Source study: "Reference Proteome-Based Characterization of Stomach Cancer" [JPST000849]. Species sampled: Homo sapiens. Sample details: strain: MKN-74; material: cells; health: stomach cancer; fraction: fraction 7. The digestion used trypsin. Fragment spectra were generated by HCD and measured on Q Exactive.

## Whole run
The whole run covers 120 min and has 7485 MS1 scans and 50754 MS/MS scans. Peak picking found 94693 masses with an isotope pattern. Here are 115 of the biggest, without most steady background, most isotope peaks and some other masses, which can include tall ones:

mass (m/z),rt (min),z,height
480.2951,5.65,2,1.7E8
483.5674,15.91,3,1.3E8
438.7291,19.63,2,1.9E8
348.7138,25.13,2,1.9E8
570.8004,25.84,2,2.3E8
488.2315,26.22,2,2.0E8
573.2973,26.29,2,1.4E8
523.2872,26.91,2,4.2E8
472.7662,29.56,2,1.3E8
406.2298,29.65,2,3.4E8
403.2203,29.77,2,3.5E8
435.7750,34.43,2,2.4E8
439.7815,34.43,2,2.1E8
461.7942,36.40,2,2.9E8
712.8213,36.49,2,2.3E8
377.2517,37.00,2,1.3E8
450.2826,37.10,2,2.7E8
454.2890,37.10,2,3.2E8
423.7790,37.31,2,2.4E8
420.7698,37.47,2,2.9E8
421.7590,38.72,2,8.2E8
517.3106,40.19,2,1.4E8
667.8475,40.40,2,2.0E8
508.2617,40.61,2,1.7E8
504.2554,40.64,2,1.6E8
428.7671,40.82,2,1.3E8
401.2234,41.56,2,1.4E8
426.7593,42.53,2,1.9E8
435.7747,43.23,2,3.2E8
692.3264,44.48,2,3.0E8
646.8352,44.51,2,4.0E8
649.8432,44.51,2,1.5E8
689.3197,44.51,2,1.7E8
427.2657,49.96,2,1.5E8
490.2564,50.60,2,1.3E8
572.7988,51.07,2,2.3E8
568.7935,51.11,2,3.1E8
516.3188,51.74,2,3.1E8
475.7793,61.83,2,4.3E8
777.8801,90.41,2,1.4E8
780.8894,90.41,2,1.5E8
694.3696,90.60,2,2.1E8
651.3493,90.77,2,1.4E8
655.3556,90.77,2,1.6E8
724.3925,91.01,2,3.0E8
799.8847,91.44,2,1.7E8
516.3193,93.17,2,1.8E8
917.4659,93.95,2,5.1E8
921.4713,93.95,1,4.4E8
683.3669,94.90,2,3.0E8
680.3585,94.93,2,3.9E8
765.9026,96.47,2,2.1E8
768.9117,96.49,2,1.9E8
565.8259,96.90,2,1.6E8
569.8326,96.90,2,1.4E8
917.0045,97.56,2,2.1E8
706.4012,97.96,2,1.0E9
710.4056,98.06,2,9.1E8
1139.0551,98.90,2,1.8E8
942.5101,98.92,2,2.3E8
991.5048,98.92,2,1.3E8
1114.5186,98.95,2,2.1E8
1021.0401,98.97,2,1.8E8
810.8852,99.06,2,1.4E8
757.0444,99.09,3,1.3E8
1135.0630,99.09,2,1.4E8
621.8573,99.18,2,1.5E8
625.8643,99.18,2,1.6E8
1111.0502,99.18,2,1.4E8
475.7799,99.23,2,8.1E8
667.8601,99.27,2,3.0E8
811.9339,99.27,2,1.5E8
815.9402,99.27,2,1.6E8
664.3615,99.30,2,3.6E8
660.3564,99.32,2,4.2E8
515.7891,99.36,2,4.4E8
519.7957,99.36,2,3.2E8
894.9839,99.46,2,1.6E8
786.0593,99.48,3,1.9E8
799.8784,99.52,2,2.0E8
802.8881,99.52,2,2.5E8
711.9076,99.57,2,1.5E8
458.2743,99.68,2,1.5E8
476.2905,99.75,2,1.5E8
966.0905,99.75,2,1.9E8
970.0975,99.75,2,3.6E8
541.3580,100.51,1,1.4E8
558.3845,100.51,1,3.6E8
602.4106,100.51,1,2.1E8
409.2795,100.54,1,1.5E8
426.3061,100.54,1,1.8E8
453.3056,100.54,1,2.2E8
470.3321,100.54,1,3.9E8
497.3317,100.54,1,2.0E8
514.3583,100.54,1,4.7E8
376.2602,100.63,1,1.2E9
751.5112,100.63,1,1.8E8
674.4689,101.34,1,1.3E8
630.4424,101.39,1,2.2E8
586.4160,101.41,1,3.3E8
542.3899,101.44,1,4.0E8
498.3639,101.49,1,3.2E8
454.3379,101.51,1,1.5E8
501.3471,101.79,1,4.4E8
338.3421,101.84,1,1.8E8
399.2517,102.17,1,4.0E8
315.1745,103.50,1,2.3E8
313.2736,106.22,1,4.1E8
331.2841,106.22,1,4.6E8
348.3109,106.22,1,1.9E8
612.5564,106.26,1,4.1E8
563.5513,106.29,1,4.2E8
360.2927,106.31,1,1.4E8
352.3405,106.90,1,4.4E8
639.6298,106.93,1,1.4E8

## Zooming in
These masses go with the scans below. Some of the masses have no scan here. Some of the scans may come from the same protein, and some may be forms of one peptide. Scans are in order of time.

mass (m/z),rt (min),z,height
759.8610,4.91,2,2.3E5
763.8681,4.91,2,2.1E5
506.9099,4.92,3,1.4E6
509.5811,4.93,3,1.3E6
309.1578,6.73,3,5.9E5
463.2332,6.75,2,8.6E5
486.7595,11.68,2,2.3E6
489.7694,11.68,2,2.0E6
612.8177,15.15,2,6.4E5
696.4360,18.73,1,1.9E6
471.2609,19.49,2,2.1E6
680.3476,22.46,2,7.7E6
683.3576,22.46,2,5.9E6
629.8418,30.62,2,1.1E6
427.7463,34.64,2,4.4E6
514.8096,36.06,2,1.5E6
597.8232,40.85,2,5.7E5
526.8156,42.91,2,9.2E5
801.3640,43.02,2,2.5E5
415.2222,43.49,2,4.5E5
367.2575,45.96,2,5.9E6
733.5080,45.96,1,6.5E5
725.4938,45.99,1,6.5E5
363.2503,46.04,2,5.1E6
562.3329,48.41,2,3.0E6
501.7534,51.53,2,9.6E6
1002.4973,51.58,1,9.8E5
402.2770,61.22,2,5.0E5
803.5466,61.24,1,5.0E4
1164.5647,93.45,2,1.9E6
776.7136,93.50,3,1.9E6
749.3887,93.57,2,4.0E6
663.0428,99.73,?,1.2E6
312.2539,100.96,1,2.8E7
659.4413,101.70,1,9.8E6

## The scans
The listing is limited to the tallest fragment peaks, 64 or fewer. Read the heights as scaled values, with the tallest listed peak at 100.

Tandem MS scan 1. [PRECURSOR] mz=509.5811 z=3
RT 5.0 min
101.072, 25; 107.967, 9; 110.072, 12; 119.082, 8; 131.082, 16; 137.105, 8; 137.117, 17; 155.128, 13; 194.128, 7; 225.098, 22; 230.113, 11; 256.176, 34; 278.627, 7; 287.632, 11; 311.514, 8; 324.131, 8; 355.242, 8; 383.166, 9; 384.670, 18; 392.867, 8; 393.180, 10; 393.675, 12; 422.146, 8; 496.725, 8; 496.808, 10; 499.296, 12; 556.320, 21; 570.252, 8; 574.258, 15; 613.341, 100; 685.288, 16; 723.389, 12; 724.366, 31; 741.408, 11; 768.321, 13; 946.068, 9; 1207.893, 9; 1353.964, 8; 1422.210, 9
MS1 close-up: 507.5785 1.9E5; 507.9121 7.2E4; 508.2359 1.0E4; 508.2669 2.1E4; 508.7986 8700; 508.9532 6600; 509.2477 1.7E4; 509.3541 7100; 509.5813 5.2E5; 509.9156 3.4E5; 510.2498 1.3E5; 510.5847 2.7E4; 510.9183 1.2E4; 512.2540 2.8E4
Annotation:
mz,ion
101.072,Imm-Q
110.072,Imm-H
131.082,a2
137.117,y1-H2O
155.128,y1
225.098,SH internal
230.113,QT internal
256.176,y2
355.242,y3
383.166,b4
384.670,b8-H2O 2+
393.675,b8 2+
499.296,y5
556.320,y6
613.341,y7
685.288,b7
723.389,y8-H2O
724.366,y8-NH3
741.408,y8
768.321,b8-H2O
Peptide candidates: {"ASSHSSQTQGGGSVTK(+8)": "confident, 99%"}

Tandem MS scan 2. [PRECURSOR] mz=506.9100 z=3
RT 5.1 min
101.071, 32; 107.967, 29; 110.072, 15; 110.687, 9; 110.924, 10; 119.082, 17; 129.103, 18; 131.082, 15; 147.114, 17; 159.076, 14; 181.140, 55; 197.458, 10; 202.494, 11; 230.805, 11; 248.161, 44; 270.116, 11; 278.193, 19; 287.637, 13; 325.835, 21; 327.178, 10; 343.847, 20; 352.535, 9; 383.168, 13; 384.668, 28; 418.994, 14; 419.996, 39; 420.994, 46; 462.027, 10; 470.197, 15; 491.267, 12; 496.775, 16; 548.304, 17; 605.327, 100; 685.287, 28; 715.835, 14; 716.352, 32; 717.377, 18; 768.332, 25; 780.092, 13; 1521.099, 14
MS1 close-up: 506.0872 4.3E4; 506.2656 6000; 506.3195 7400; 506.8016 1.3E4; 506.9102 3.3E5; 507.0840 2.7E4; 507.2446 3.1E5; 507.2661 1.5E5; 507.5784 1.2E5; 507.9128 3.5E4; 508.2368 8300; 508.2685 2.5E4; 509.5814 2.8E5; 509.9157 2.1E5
Against scan 1, this peptide measures about 8.01 Da lighter. The peaks in common include that scan's b4 and b7. Moved by the same mass: scan 1's y1 to 147.114, y2 to 248.161, y6 to 548.304, y7 to 605.327.
Annotation:
mz,ion
101.071,Imm-Q
110.072,Imm-H
129.103,y1-H2O
131.082,a2
147.114,y1
159.076,b2
248.161,y2
270.116,b6-H2O 2+
383.168,b4
384.668,b8-H2O 2+
470.197,b5
548.304,y6
605.327,y7
685.287,b7
715.835,y15-NH3 2+
716.352,y8-NH3
768.332,b8-H2O
Peptide candidates: {"ASSHSSQTQGGGSVTK": "confident, 99%"}

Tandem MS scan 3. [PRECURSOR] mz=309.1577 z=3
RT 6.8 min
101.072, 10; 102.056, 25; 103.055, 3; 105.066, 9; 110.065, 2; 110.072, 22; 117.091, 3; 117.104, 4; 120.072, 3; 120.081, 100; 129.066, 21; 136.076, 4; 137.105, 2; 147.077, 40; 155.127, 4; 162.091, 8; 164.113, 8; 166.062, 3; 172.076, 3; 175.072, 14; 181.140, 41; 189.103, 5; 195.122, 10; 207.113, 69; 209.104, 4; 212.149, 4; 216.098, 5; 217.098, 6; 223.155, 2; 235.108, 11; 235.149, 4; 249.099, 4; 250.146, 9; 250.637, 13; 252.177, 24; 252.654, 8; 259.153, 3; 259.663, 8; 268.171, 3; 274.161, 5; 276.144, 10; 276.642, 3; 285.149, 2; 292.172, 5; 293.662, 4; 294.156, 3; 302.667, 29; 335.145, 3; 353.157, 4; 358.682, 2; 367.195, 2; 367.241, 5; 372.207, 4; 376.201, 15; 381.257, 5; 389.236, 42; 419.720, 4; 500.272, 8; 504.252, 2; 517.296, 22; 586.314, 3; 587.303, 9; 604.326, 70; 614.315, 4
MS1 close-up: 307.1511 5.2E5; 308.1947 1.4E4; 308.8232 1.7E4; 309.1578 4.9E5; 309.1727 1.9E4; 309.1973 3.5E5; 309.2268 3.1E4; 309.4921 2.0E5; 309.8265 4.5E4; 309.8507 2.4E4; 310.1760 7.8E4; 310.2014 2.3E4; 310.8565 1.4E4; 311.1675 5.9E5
Annotation:
mz,ion
101.072,Imm-Q
110.072,Imm-H
120.081,Imm-F
147.077,a2
164.113,y1-NH3
175.072,b2
181.140,y1
195.122,y3 2+
207.113,SF-CO internal
209.104,HA internal
216.098,SQ internal
217.098,SF-H2O internal
235.108,SF internal
235.149,y2-NH3
250.637,y4-NH3 2+
252.177,y2
259.153,y4 2+
293.662,y5-H2O 2+
294.156,y5-NH3 2+
302.667,y5 2+
335.145,SQH-H2O internal
353.157,SQH internal
367.195,y6-H2O 2+
372.207,y3-NH3
376.201,y6 2+
389.236,y3
419.720,y7 2+
500.272,y4-NH3
517.296,y4
586.314,y5-H2O
587.303,y5-NH3
604.326,y5
Peptide candidates: {"SSFSQHAR(+6)": "confident, 99%"}

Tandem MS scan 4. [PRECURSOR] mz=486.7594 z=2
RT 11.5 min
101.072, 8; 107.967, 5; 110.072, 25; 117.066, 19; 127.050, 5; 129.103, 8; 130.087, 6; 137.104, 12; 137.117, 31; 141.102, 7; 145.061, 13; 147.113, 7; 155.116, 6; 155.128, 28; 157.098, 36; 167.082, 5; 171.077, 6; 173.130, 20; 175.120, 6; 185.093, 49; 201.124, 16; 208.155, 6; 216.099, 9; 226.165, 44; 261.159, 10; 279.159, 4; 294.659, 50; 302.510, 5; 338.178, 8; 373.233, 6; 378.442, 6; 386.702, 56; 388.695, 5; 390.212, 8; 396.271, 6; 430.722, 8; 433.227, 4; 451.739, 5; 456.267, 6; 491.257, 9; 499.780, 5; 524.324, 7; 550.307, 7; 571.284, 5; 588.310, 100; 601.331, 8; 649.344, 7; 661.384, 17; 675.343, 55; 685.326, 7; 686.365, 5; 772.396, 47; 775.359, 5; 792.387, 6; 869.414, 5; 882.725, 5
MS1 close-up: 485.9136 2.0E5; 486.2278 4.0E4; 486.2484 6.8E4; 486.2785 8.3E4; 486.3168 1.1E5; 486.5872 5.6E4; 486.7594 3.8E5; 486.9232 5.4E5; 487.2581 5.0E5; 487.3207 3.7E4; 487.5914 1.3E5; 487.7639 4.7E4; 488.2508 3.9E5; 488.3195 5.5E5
Annotation:
mz,ion
101.072,Imm-Q
157.098,SP-CO internal
167.082,SP-H2O internal
173.130,a2
175.120,y1
185.093,SP internal
201.124,b2
216.099,SQ internal
294.659,y5 2+
338.178,y6 2+
386.702,y7 2+
390.212,y3
491.257,y4
571.284,y5-NH3
588.310,y5
675.343,y6
772.396,y7
Peptide candidates: {"LSPSPTSQR": "confident, 99%"}

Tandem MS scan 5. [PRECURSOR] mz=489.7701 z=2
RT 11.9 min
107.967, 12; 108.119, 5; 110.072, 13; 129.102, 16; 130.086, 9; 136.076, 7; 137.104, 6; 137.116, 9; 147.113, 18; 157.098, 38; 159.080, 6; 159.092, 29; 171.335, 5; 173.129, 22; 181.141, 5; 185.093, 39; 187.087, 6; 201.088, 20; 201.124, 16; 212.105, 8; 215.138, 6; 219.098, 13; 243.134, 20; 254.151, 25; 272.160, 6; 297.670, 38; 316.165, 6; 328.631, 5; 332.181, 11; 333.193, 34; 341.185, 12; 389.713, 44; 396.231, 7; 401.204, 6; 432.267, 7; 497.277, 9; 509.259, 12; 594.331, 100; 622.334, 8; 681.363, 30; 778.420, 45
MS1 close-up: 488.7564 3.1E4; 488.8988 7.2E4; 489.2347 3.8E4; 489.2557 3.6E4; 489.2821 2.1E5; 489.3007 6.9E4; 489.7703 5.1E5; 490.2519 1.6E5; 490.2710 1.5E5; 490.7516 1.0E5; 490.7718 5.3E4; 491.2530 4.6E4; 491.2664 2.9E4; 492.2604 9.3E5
Relative to scan 4, the neutral mass is about 6.02 Da heavier. The peaks in common include that scan's b2. Shifted by that mass, divided by the ion's charge: scan 4's y1 to 181.141, y3 to 396.231, y4 to 497.277, y5 to 594.331, y5 2+ to 297.670.
Annotation:
mz,ion
157.098,SP-CO internal
173.129,a2
181.141,y1
185.093,SP internal
201.124,b2
297.670,y5 2+
332.181,y6-H2O 2+
341.185,y6 2+
389.713,y7 2+
396.231,y3
497.277,y4
594.331,y5
681.363,y6
778.420,y7
Peptide candidates: {"LSPSPTSQR(+6)": "confident, 99%"}

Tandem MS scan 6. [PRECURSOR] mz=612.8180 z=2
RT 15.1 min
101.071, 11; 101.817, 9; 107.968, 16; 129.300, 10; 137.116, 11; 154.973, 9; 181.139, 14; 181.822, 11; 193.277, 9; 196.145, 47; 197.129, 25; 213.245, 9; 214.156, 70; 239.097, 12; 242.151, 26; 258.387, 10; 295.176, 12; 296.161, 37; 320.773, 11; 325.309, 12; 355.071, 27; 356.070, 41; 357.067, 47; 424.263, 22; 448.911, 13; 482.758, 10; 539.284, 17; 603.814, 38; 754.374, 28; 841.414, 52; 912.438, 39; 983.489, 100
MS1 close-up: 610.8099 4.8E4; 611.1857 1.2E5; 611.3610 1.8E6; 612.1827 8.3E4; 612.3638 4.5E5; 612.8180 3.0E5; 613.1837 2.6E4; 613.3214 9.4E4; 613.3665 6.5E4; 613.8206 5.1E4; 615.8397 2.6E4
Annotation:
mz,ion
101.071,a1
181.139,y1
214.156,a2
242.151,b2
295.176,b3-H2O
296.161,b3-NH3
424.263,y4
539.284,y5
603.814,p-H2O 2+
754.374,y7
841.414,y8
912.438,y9
983.489,y10
Peptide candidates: {"QIAASSQDSVGR(+6)": "confident, 99%"}

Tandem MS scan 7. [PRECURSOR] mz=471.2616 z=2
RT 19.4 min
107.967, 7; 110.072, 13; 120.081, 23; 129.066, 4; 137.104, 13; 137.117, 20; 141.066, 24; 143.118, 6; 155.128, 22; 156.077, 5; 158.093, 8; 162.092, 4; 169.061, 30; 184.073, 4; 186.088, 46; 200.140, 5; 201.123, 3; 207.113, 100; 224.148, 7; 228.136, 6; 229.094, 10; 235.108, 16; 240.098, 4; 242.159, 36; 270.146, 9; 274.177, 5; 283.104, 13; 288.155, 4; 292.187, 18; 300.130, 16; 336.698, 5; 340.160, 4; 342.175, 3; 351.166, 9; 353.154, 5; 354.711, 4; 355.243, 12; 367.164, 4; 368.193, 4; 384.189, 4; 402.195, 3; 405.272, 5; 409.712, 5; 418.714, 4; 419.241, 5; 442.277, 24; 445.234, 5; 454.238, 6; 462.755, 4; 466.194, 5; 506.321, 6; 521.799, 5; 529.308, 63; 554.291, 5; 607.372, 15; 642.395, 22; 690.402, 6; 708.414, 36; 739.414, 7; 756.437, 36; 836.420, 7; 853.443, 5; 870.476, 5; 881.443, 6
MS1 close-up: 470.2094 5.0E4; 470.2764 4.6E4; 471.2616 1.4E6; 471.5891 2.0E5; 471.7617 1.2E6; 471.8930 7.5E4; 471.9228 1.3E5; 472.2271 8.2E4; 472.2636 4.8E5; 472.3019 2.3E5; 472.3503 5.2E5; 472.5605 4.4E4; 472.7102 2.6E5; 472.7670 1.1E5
Annotation:
mz,ion
137.117,y1-H2O
155.128,y1
158.093,a2
169.061,b2-NH3
186.088,b2
200.140,NL-CO internal
201.123,LS internal
224.148,y2-H2O
228.136,NL internal
229.094,NN internal
242.159,y2
270.146,LSS-H2O internal
283.104,b3-NH3
288.155,LSS internal
300.130,b3
342.175,NNL internal
355.243,y3
442.277,y4
529.308,y5
642.395,y6
739.414,y7-NH3
756.437,y7
870.476,y8
Peptide candidates: {"ANNLSSLSK(+8)": "confident, 99%"}

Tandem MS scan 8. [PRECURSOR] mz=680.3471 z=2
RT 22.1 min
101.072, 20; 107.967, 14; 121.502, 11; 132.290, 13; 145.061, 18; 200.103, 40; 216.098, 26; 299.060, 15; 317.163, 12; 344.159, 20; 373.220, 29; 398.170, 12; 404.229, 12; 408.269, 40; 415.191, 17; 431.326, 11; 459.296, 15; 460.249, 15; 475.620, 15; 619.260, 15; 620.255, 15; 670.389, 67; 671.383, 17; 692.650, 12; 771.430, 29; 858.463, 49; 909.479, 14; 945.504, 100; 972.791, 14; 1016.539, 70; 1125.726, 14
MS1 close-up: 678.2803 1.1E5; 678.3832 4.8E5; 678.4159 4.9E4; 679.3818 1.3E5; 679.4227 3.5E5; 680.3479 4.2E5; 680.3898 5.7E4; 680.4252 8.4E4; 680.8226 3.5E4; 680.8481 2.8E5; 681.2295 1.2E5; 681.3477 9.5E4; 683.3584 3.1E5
Annotation:
mz,ion
101.072,Imm-Q
145.061,b2
200.103,AQ internal
216.098,b3
344.159,b4
373.220,y3
398.170,b5-NH3
415.191,b5
460.249,y4
670.389,y6
771.430,y7
858.463,y8
945.504,y9
1016.539,y10
Peptide candidates: {"SGAQASSTPLSPTR": "confident, 99%"}

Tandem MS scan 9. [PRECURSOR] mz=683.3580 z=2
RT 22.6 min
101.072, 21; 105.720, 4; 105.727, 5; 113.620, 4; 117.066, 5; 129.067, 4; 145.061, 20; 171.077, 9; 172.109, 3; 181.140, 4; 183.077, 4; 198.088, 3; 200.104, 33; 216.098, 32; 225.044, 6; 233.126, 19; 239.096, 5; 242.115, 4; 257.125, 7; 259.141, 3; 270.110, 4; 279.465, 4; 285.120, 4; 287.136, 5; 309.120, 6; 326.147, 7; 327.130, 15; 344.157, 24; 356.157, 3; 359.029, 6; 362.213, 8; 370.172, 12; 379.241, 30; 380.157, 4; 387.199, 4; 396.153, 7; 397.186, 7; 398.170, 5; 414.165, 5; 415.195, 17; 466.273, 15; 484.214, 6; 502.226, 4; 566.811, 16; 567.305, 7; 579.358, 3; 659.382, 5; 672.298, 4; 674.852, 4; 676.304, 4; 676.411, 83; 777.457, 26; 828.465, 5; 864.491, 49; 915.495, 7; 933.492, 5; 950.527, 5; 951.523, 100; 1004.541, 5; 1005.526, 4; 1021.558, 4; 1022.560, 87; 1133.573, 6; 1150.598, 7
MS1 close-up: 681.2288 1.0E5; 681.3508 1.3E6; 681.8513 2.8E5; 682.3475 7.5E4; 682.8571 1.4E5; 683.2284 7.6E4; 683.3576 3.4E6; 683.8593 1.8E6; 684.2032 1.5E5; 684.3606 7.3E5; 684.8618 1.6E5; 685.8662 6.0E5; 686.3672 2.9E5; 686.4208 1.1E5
Compared with scan 8, this peptide measures about 6.02 Da heavier. Shared peaks include that scan's b2, b3, b4 and b5. Shifted by that mass: scan 8's y3 to 379.241, y4 to 466.273, y6 to 676.411, y7 to 777.457, y8 to 864.491.
Annotation:
mz,ion
101.072,Imm-Q
117.066,a2
129.067,GA internal
145.061,b2
172.109,AQ-CO internal
181.140,y1
198.088,b3-H2O
200.104,AQ internal
216.098,b3
257.125,GAQ internal
287.136,QAS internal
326.147,b4-H2O
327.130,b4-NH3
344.157,b4
362.213,y3-NH3
379.241,y3
387.199,a5
397.186,b5-H2O
398.170,b5-NH3
415.195,b5
466.273,y4
484.214,b6-H2O
502.226,b6
566.811,y11-H2O 2+
567.305,y11-NH3 2+
579.358,y5
659.382,y6-NH3
672.298,b8-H2O
676.411,y6
777.457,y7
864.491,y8
951.523,y9
1004.541,y10-H2O
1005.526,y10-NH3
1022.560,y10
Peptide candidates: {"SGAQASSTPLSPTR(+6)": "confident, 99%"}

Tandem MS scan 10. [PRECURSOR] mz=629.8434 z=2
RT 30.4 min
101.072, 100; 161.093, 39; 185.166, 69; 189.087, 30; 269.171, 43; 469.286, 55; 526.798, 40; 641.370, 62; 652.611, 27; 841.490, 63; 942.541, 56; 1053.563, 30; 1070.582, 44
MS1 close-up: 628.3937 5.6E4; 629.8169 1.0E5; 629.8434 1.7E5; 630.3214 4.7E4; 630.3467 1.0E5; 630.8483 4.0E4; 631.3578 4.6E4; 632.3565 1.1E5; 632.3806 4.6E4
Annotation:
mz,ion
101.072,Imm-Q
161.093,a2
189.087,b2
269.171,y2
469.286,y4
526.798,y10-H2O 2+
641.370,y6
841.490,y8
942.541,y9
1053.563,y10-NH3
1070.582,y10
Peptide candidates: {"TSQTSLTASINK(+8)": "confident, 99%"}

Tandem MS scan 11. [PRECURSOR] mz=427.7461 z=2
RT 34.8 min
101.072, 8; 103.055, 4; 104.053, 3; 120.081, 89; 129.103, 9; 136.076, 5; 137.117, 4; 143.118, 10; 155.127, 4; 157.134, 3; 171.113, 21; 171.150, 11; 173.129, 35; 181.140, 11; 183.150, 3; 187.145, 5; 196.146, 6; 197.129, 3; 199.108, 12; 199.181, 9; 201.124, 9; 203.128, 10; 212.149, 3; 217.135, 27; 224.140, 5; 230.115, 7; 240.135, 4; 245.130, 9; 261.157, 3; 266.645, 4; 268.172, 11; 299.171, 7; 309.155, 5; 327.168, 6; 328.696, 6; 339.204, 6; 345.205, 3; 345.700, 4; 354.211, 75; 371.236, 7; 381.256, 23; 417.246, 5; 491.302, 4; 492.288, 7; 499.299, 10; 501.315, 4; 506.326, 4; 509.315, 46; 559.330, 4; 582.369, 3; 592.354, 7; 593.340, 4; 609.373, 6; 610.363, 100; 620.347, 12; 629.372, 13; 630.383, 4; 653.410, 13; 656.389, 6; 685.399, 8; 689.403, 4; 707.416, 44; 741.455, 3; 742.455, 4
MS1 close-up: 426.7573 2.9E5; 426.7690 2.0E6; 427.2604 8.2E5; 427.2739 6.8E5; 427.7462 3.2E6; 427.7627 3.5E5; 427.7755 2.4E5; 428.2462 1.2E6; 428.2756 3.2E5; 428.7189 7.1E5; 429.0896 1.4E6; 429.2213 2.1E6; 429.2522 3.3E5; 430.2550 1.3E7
Annotation:
mz,ion
101.072,Imm-Q
120.081,Imm-F
171.113,PT-CO internal
173.129,LS-CO internal
181.140,y1
199.108,PT internal
201.124,LS internal
217.135,a2
230.115,TQ internal
245.130,b2
268.172,y2
309.155,PTQ-H2O internal
327.168,PTQ internal
345.205,y6-H2O 2+
345.700,y6-NH3 2+
354.211,y6 2+
381.256,y3
491.302,y4-H2O
492.288,y4-NH3
509.315,y4
592.354,y5-H2O
593.340,y5-NH3
610.363,y5
689.403,y6-H2O
707.416,y6
Peptide candidates: {"FPTQLSR(+6)": "confident, 99%"}

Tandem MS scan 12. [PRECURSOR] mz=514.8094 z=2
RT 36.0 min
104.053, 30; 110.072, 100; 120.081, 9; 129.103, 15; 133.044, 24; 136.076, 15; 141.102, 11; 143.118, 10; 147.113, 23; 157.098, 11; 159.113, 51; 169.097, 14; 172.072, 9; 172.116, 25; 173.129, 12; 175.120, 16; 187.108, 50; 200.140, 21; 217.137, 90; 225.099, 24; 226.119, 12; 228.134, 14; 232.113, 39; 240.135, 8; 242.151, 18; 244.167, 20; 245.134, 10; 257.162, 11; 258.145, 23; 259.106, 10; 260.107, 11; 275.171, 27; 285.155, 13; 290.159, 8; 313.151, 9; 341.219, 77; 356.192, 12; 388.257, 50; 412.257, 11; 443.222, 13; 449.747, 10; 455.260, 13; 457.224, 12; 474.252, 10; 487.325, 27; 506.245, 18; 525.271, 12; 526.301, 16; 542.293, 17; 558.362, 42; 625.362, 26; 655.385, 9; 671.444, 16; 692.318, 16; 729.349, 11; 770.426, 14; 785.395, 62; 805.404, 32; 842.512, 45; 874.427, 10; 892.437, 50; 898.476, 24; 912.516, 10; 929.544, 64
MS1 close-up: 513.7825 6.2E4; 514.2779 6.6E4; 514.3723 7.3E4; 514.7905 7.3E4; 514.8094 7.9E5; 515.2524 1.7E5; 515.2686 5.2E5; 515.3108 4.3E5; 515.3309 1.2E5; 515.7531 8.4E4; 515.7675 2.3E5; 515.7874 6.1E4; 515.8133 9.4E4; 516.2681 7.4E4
Annotation:
mz,ion
129.103,y1-H2O
147.113,y1
159.113,a2
169.097,b2-H2O
187.108,b2
226.119,b3-H2O
257.162,y2-H2O
258.145,y2-NH3
259.106,SGN internal
275.171,y2
285.155,GNL internal
341.219,VIQ internal
356.192,GNLA internal
388.257,y3
412.257,AVIQ internal
487.325,y4
525.271,b6-NH3
542.293,b6
558.362,y5
671.444,y6
842.512,y8
912.516,y9-NH3
929.544,y9
Peptide candidates: {"VSGNLAVIQK": "confident, 99%"}

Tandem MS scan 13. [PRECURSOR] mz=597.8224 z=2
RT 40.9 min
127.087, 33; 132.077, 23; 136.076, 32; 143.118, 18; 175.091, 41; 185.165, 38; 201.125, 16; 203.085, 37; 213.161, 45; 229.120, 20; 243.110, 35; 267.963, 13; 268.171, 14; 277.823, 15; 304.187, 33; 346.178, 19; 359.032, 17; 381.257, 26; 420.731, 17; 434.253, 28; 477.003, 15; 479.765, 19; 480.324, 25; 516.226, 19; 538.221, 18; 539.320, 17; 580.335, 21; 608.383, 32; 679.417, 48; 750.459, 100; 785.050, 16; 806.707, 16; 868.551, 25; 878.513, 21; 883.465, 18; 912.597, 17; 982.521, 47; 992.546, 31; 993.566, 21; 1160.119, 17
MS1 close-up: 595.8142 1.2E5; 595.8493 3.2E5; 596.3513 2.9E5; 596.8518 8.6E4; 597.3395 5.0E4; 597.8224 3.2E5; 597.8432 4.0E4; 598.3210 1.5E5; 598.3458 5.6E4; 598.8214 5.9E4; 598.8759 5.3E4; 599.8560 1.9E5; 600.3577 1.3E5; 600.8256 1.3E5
Annotation:
mz,ion
175.091,a2
203.085,b2
268.171,y2
381.257,y3
480.324,y4
516.226,b5
608.383,y5
679.417,y6
750.459,y7
878.513,y8
992.546,y9
Peptide candidates: {"AMNQAAQVLSR(+6)": "confident, 99%"}

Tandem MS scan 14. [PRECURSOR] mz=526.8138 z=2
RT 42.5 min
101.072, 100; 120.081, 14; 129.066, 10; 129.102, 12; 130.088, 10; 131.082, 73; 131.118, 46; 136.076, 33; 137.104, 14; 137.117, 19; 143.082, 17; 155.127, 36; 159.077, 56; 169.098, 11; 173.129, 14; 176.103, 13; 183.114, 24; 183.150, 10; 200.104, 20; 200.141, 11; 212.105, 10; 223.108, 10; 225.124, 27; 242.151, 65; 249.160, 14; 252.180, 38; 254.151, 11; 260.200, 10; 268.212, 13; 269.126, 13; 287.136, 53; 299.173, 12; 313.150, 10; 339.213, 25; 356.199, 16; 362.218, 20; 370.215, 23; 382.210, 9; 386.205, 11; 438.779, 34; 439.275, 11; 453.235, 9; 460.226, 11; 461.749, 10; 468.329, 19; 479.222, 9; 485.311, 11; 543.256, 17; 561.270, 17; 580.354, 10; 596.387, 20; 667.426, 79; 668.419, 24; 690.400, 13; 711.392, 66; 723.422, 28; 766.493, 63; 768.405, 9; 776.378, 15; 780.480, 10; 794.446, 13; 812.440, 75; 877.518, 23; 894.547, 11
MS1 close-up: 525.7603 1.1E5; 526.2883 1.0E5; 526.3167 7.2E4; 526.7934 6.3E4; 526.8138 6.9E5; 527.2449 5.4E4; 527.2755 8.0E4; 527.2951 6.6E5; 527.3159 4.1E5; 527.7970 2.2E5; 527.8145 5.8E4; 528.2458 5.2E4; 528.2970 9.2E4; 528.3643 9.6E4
Annotation:
mz,ion
101.072,Imm-Q
131.082,a2
137.117,y1-H2O
155.127,y1
159.077,b2
268.212,y2
269.126,b3-H2O
287.136,b3
299.173,AQV internal
386.205,b4
438.779,y8-H2O 2+
468.329,y4
596.387,y5
667.426,y6
766.493,y7
894.547,y8
Peptide candidates: {"SAQVAQSLLK(+8)": "confident, 99%"}

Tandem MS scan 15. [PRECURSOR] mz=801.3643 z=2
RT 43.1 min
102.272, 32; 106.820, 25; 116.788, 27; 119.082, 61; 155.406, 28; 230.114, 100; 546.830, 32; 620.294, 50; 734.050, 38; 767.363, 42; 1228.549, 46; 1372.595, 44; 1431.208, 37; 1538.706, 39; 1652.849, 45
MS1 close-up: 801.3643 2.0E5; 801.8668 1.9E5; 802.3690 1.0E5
Annotation:
mz,ion
230.114,b2
620.294,y6
767.363,y7
1228.549,y11
1372.595,y13
Peptide candidates: {"TQGSSTSWFGSNQSK": "probable, 90%"}

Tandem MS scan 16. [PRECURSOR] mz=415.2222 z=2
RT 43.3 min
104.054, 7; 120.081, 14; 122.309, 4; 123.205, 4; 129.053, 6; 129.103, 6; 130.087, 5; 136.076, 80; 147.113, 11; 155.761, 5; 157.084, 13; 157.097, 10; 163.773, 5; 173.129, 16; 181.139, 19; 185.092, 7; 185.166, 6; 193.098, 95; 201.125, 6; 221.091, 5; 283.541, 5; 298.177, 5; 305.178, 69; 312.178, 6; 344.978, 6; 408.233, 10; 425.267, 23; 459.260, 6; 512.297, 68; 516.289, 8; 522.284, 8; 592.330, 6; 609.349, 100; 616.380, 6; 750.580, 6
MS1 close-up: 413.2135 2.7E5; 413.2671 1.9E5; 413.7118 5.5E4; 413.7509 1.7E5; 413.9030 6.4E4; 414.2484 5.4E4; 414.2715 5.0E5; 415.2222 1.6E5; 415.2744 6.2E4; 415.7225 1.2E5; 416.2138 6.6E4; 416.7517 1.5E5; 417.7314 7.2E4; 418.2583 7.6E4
Annotation:
mz,ion
104.054,Imm-M
136.076,Imm-Y
157.097,PS-CO internal
173.129,SL-CO internal
181.139,y1
185.092,PS internal
193.098,a2
201.125,SL internal
221.091,b2
298.177,PSL internal
305.178,y5 2+
312.178,y2
408.233,y3-NH3
425.267,y3
512.297,y4
609.349,y5
Peptide candidates: {"GYPSLMR(+6)": "confident, 99%"}

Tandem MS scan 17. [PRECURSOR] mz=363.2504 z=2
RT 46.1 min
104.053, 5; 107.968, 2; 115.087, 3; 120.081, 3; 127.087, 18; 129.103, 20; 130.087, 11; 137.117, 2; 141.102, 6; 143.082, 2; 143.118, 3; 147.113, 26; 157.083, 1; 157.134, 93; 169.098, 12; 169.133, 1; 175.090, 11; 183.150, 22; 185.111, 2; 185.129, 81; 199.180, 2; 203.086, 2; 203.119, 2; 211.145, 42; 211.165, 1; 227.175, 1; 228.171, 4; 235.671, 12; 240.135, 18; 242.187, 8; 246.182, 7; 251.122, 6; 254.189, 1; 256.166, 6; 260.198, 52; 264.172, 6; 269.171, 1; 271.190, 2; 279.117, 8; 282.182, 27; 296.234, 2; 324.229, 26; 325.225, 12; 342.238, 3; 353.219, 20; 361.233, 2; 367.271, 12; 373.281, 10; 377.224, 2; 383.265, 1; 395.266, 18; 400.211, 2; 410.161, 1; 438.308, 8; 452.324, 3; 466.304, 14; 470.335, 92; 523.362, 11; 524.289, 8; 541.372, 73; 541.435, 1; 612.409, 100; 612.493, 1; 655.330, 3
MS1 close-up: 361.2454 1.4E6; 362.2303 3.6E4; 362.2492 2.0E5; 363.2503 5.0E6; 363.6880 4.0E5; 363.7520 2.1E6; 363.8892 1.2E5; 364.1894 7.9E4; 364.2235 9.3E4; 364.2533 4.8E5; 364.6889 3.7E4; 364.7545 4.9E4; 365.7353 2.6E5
Annotation:
mz,ion
115.087,AA-CO internal
129.103,y1-H2O
130.087,y1-NH3
141.102,AP-CO internal
143.082,AA internal
147.113,y1
157.134,a2
169.098,AP internal
183.150,PL-CO internal
185.129,b2
199.180,LL-CO internal
211.145,PL internal
227.175,LL internal
228.171,a3
235.671,y4 2+
240.135,AAP internal
242.187,y2-H2O
256.166,b3
260.198,y2
271.190,y5 2+
282.182,APL internal
324.229,PLL internal
325.225,a4
353.219,b4
373.281,y3
395.266,APLL internal
438.308,a5
452.324,y4-H2O
466.304,b5
470.335,y4
541.372,y5
612.409,y6
Peptide candidates: {"LAAPLLK": "confident, 99%"}

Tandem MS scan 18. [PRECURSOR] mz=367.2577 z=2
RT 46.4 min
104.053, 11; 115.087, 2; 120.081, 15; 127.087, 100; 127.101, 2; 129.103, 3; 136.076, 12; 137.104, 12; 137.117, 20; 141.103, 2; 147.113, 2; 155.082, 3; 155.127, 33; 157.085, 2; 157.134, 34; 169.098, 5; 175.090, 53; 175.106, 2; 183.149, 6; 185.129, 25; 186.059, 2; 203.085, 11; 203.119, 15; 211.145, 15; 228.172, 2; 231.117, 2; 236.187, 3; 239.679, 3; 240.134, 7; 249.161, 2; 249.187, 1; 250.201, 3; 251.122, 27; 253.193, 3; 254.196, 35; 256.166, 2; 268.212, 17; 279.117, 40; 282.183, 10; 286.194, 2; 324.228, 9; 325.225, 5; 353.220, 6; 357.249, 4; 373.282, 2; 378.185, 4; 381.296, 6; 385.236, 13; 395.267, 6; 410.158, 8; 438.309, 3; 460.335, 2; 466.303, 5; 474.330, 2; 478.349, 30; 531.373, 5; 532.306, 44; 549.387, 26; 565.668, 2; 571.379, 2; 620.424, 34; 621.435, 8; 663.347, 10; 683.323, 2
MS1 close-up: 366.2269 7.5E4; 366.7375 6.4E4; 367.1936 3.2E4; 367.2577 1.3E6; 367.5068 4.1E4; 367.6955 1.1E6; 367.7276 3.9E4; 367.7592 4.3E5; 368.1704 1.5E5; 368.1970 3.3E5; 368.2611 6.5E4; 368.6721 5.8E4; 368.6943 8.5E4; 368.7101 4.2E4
Against scan 17, the neutral mass is about 8.01 Da heavier. Shared peaks include that scan's b2, b3, b4 and b5. Moved by the same mass, divided by the ion's charge: scan 17's y1 to 155.127, y2 to 268.212, y3 to 381.296, y4 to 478.349, y4 2+ to 239.679.
Annotation:
mz,ion
137.117,y1-H2O
155.127,y1
157.134,a2
185.129,b2
228.172,a3
239.679,y4 2+
240.134,AAP internal
250.201,y2-H2O
256.166,b3
268.212,y2
282.183,APL internal
324.228,PLL internal
325.225,a4
353.220,b4
381.296,y3
395.267,APLL internal
438.309,a5
460.335,y4-H2O
466.303,b5
478.349,y4
549.387,y5
620.424,y6
Peptide candidates: {"LAAPLLK(+8)": "confident, 99%"}

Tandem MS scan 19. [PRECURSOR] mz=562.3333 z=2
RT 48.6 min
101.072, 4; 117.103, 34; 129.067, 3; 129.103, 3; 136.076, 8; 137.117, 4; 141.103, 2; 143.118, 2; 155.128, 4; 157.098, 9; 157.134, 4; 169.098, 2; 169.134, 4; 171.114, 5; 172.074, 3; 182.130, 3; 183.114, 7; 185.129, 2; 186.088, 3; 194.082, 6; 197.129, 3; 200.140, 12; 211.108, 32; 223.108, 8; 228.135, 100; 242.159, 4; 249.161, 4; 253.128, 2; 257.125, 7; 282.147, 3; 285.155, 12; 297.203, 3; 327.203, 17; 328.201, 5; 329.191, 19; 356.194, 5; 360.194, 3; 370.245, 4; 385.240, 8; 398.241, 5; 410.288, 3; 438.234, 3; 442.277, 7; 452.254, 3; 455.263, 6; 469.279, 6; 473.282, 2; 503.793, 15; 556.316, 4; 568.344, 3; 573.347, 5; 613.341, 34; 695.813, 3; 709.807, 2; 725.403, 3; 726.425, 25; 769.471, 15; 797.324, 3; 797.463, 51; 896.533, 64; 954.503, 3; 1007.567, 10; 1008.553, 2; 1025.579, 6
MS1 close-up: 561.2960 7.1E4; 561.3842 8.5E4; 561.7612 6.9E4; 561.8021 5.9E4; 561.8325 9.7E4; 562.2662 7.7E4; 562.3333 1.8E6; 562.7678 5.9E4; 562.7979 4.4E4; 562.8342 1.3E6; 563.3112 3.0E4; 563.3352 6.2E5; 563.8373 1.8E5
Annotation:
mz,ion
101.072,Imm-Q
137.117,y1-H2O
143.118,VA-CO internal
155.128,y1
157.134,AL-CO internal
171.114,VA internal
172.074,GN internal
185.129,AL internal
200.140,a2
211.108,b2-NH3
228.135,b2
242.159,y2
285.155,LGN internal
327.203,b3
329.191,y3
356.194,ALGN internal
370.245,a4
398.241,b4
442.277,y4
503.793,y10-H2O 2+
556.316,y5
568.344,b6
613.341,y6
726.425,y7
797.463,y8
896.533,y9
1007.567,y10-NH3
Peptide candidates: {"VQVALGNISSK(+8)": "confident, 99%"}

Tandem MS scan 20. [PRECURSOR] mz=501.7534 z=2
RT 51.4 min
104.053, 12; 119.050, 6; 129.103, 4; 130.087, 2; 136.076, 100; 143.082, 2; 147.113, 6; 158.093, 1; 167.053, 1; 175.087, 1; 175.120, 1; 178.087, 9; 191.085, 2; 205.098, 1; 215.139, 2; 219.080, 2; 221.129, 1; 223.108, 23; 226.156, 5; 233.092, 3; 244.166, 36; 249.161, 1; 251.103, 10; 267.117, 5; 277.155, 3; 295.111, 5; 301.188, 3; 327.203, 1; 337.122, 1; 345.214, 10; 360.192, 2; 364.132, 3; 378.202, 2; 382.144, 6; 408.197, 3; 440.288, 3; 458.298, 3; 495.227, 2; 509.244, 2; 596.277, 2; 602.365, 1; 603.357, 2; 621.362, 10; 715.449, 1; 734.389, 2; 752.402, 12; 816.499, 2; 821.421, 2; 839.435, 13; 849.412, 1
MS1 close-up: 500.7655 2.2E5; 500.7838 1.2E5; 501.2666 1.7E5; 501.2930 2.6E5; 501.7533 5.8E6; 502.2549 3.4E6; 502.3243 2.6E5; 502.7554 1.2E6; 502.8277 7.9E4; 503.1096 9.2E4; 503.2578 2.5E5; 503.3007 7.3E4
Annotation:
mz,ion
104.053,Imm-M
129.103,y1-H2O
130.087,y1-NH3
136.076,Imm-Y
147.113,y1
191.085,SM-CO internal
215.139,LT internal
219.080,SM internal
223.108,a2
226.156,y2-H2O
233.092,b2-H2O
244.166,y2
249.161,YL-CO internal
251.103,b2
267.117,MY-CO internal
277.155,YL internal
295.111,MY internal
327.203,y3-H2O
345.214,y3
360.192,YLT-H2O internal
364.132,b3-H2O
378.202,YLT internal
382.144,b3
408.197,MYL internal
440.288,y4-H2O
458.298,y4
495.227,SMYL internal
509.244,MYLT internal
603.357,y5-H2O
621.362,y5
734.389,y6-H2O
752.402,y6
821.421,y7-H2O
839.435,y7
Peptide candidates: {"YSMYLTPK": "confident, 99%"}

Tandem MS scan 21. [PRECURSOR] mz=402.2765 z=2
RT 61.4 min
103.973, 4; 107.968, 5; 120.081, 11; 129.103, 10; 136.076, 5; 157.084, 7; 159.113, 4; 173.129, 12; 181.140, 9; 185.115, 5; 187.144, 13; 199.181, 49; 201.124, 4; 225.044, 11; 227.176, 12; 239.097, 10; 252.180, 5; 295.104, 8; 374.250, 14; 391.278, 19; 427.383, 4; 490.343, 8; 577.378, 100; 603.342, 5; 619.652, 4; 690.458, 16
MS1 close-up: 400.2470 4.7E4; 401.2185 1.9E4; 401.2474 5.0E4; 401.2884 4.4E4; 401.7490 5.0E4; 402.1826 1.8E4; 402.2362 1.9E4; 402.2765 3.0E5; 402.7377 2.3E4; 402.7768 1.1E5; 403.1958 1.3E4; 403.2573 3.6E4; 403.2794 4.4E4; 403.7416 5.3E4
Annotation:
mz,ion
173.129,LS-CO internal
181.140,y1
199.181,a2
201.124,LS internal
227.176,b2
374.250,y3-NH3
391.278,y3
490.343,y4
577.378,y5
690.458,y6
Peptide candidates: {"LLSVPLR(+6)": "confident, 99%"}

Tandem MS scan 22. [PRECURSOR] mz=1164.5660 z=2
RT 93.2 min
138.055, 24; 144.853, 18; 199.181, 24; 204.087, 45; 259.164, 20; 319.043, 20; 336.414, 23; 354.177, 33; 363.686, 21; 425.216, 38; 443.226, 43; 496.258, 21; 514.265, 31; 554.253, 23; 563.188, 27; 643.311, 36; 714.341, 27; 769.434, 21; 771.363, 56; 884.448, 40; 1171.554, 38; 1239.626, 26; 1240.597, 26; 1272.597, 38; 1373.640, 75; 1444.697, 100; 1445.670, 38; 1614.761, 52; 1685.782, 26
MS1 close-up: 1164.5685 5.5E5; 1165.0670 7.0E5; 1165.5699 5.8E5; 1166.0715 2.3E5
Annotation:
mz,ion
354.177,b5-H2O
425.216,b6-H2O
443.226,b6
496.258,b7-H2O
514.265,b7
643.311,b8
714.341,b9
771.363,b10
884.448,b11
1171.554,y11
1272.597,y12
1373.640,y13
1444.697,b17
Peptide candidates: {"AAAASAAEAGIATTGTEDSDDALLK(+8)": "probable, 90%"}

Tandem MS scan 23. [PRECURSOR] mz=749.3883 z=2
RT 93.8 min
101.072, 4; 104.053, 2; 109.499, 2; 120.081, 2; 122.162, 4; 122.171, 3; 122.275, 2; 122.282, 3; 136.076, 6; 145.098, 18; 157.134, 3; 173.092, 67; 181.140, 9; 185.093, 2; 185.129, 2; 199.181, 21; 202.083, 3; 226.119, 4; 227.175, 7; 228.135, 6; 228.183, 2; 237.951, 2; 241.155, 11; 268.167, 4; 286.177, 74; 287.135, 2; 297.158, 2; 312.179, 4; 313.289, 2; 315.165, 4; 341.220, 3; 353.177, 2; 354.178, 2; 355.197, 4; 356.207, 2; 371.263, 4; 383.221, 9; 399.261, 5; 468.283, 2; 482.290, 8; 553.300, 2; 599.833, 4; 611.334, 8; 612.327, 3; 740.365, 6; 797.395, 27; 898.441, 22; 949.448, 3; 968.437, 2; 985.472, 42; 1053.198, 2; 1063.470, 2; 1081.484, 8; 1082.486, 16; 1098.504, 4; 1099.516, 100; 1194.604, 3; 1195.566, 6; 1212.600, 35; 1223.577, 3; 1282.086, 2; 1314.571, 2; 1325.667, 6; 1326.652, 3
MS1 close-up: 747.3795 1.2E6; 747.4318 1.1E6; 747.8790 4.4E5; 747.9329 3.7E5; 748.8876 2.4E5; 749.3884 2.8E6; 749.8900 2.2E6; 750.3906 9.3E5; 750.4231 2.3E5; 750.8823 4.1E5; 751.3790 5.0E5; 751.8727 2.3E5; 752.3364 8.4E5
Annotation:
mz,ion
104.053,Imm-M
145.098,a2
157.134,AL-CO internal
173.092,b2
181.140,y1
185.129,AL internal
199.181,LI-CO internal
202.083,NS internal
227.175,LI internal
228.135,IN internal
268.167,b3-H2O
286.177,b3
297.158,INS-H2O internal
312.179,y2
315.165,INS internal
341.220,LIN internal
371.263,a4
383.221,y3
399.261,b4
482.290,y4
611.334,y5
740.365,y6
797.395,y7
898.441,y8
985.472,y9
1082.486,y10-NH3
1099.516,y10
1195.566,y11-NH3
1212.600,y11
Peptide candidates: {"TALINSTGEEVAMR(+6)": "confident, 99%"}

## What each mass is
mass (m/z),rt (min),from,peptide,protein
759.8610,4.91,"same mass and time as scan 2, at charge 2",ASSHSSQTQGGGSVTK,LMNA
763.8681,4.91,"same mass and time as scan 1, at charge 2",ASSHSSQTQGGGSVTK(+8),LMNA
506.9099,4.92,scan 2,ASSHSSQTQGGGSVTK,LMNA
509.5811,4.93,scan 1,ASSHSSQTQGGGSVTK(+8),LMNA
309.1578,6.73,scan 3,SSFSQHAR(+6),LMNA
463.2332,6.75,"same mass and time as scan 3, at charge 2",SSFSQHAR(+6),LMNA
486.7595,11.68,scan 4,LSPSPTSQR,LMNA
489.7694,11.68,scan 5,LSPSPTSQR(+6),LMNA
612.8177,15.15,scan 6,QIAASSQDSVGR(+6),ALDH18A1
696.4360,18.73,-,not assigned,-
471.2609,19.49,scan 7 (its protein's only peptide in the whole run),ANNLSSLSK(+8),SEC22B (rests on one peptide)
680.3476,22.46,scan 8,SGAQASSTPLSPTR,LMNA
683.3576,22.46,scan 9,SGAQASSTPLSPTR(+6),LMNA
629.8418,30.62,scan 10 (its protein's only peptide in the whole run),TSQTSLTASINK(+8),FAM169A (rests on one peptide)
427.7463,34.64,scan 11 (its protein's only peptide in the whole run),FPTQLSR(+6),SMU1 (rests on one peptide)
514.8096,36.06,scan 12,VSGNLAVIQK,ARHGAP12
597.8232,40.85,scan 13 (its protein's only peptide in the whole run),AMNQAAQVLSR(+6),PLEKHA7 (rests on one peptide)
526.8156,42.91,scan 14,SAQVAQSLLK(+8),MDN1
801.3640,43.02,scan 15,TQGSSTSWFGSNQSK,ARHGAP12
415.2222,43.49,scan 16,GYPSLMR(+6),TRIM29
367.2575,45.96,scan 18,LAAPLLK(+8),ALDH18A1
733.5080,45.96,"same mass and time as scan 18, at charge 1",LAAPLLK(+8),ALDH18A1
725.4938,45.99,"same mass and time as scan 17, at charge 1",LAAPLLK,ALDH18A1
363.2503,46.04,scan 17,LAAPLLK,ALDH18A1
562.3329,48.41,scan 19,VQVALGNISSK(+8),DCTN3
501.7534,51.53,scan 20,YSMYLTPK,TRIM29
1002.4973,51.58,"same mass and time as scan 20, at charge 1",YSMYLTPK,TRIM29
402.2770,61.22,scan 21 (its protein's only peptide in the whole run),LLSVPLR(+6),PYCARD (rests on one peptide)
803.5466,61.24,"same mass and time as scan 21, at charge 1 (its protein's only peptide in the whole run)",LLSVPLR(+6),PYCARD (rests on one peptide)
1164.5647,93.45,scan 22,AAAASAAEAGIATTGTEDSDDALLK(+8),PIPSL (or a close relative)
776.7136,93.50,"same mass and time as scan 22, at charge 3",AAAASAAEAGIATTGTEDSDDALLK(+8),PIPSL (or a close relative)
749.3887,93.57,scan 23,TALINSTGEEVAMR(+6),LMNA
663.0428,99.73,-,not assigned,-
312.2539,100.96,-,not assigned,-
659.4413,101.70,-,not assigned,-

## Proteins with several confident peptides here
- Scans 1, 2, 3, 4, 5, 8, 9 and 23: 5 peptides of Prelamin-A/C (LMNA, P02545). These scans cover residues 12-25, 389-397, 402-417, 428-435 and 528-541 of its 664 residues.
- Scans 6, 17 and 18: 2 peptides of Delta-1-pyrroline-5-carboxylate synthase (ALDH18A1, P54886). These scans cover residues 418-424 and 442-453 of its 795 residues.
- Scans 12 and 15: 2 peptides of Rho GTPase-activating protein 12 (ARHGAP12, Q8IWW6). These scans cover residues 503-517 and 693-702 of its 846 residues.
- Scans 16 and 20: 2 peptides of Tripartite motif-containing protein 29 (TRIM29, Q14134). These scans cover residues 471-478 and 543-549 of its 588 residues.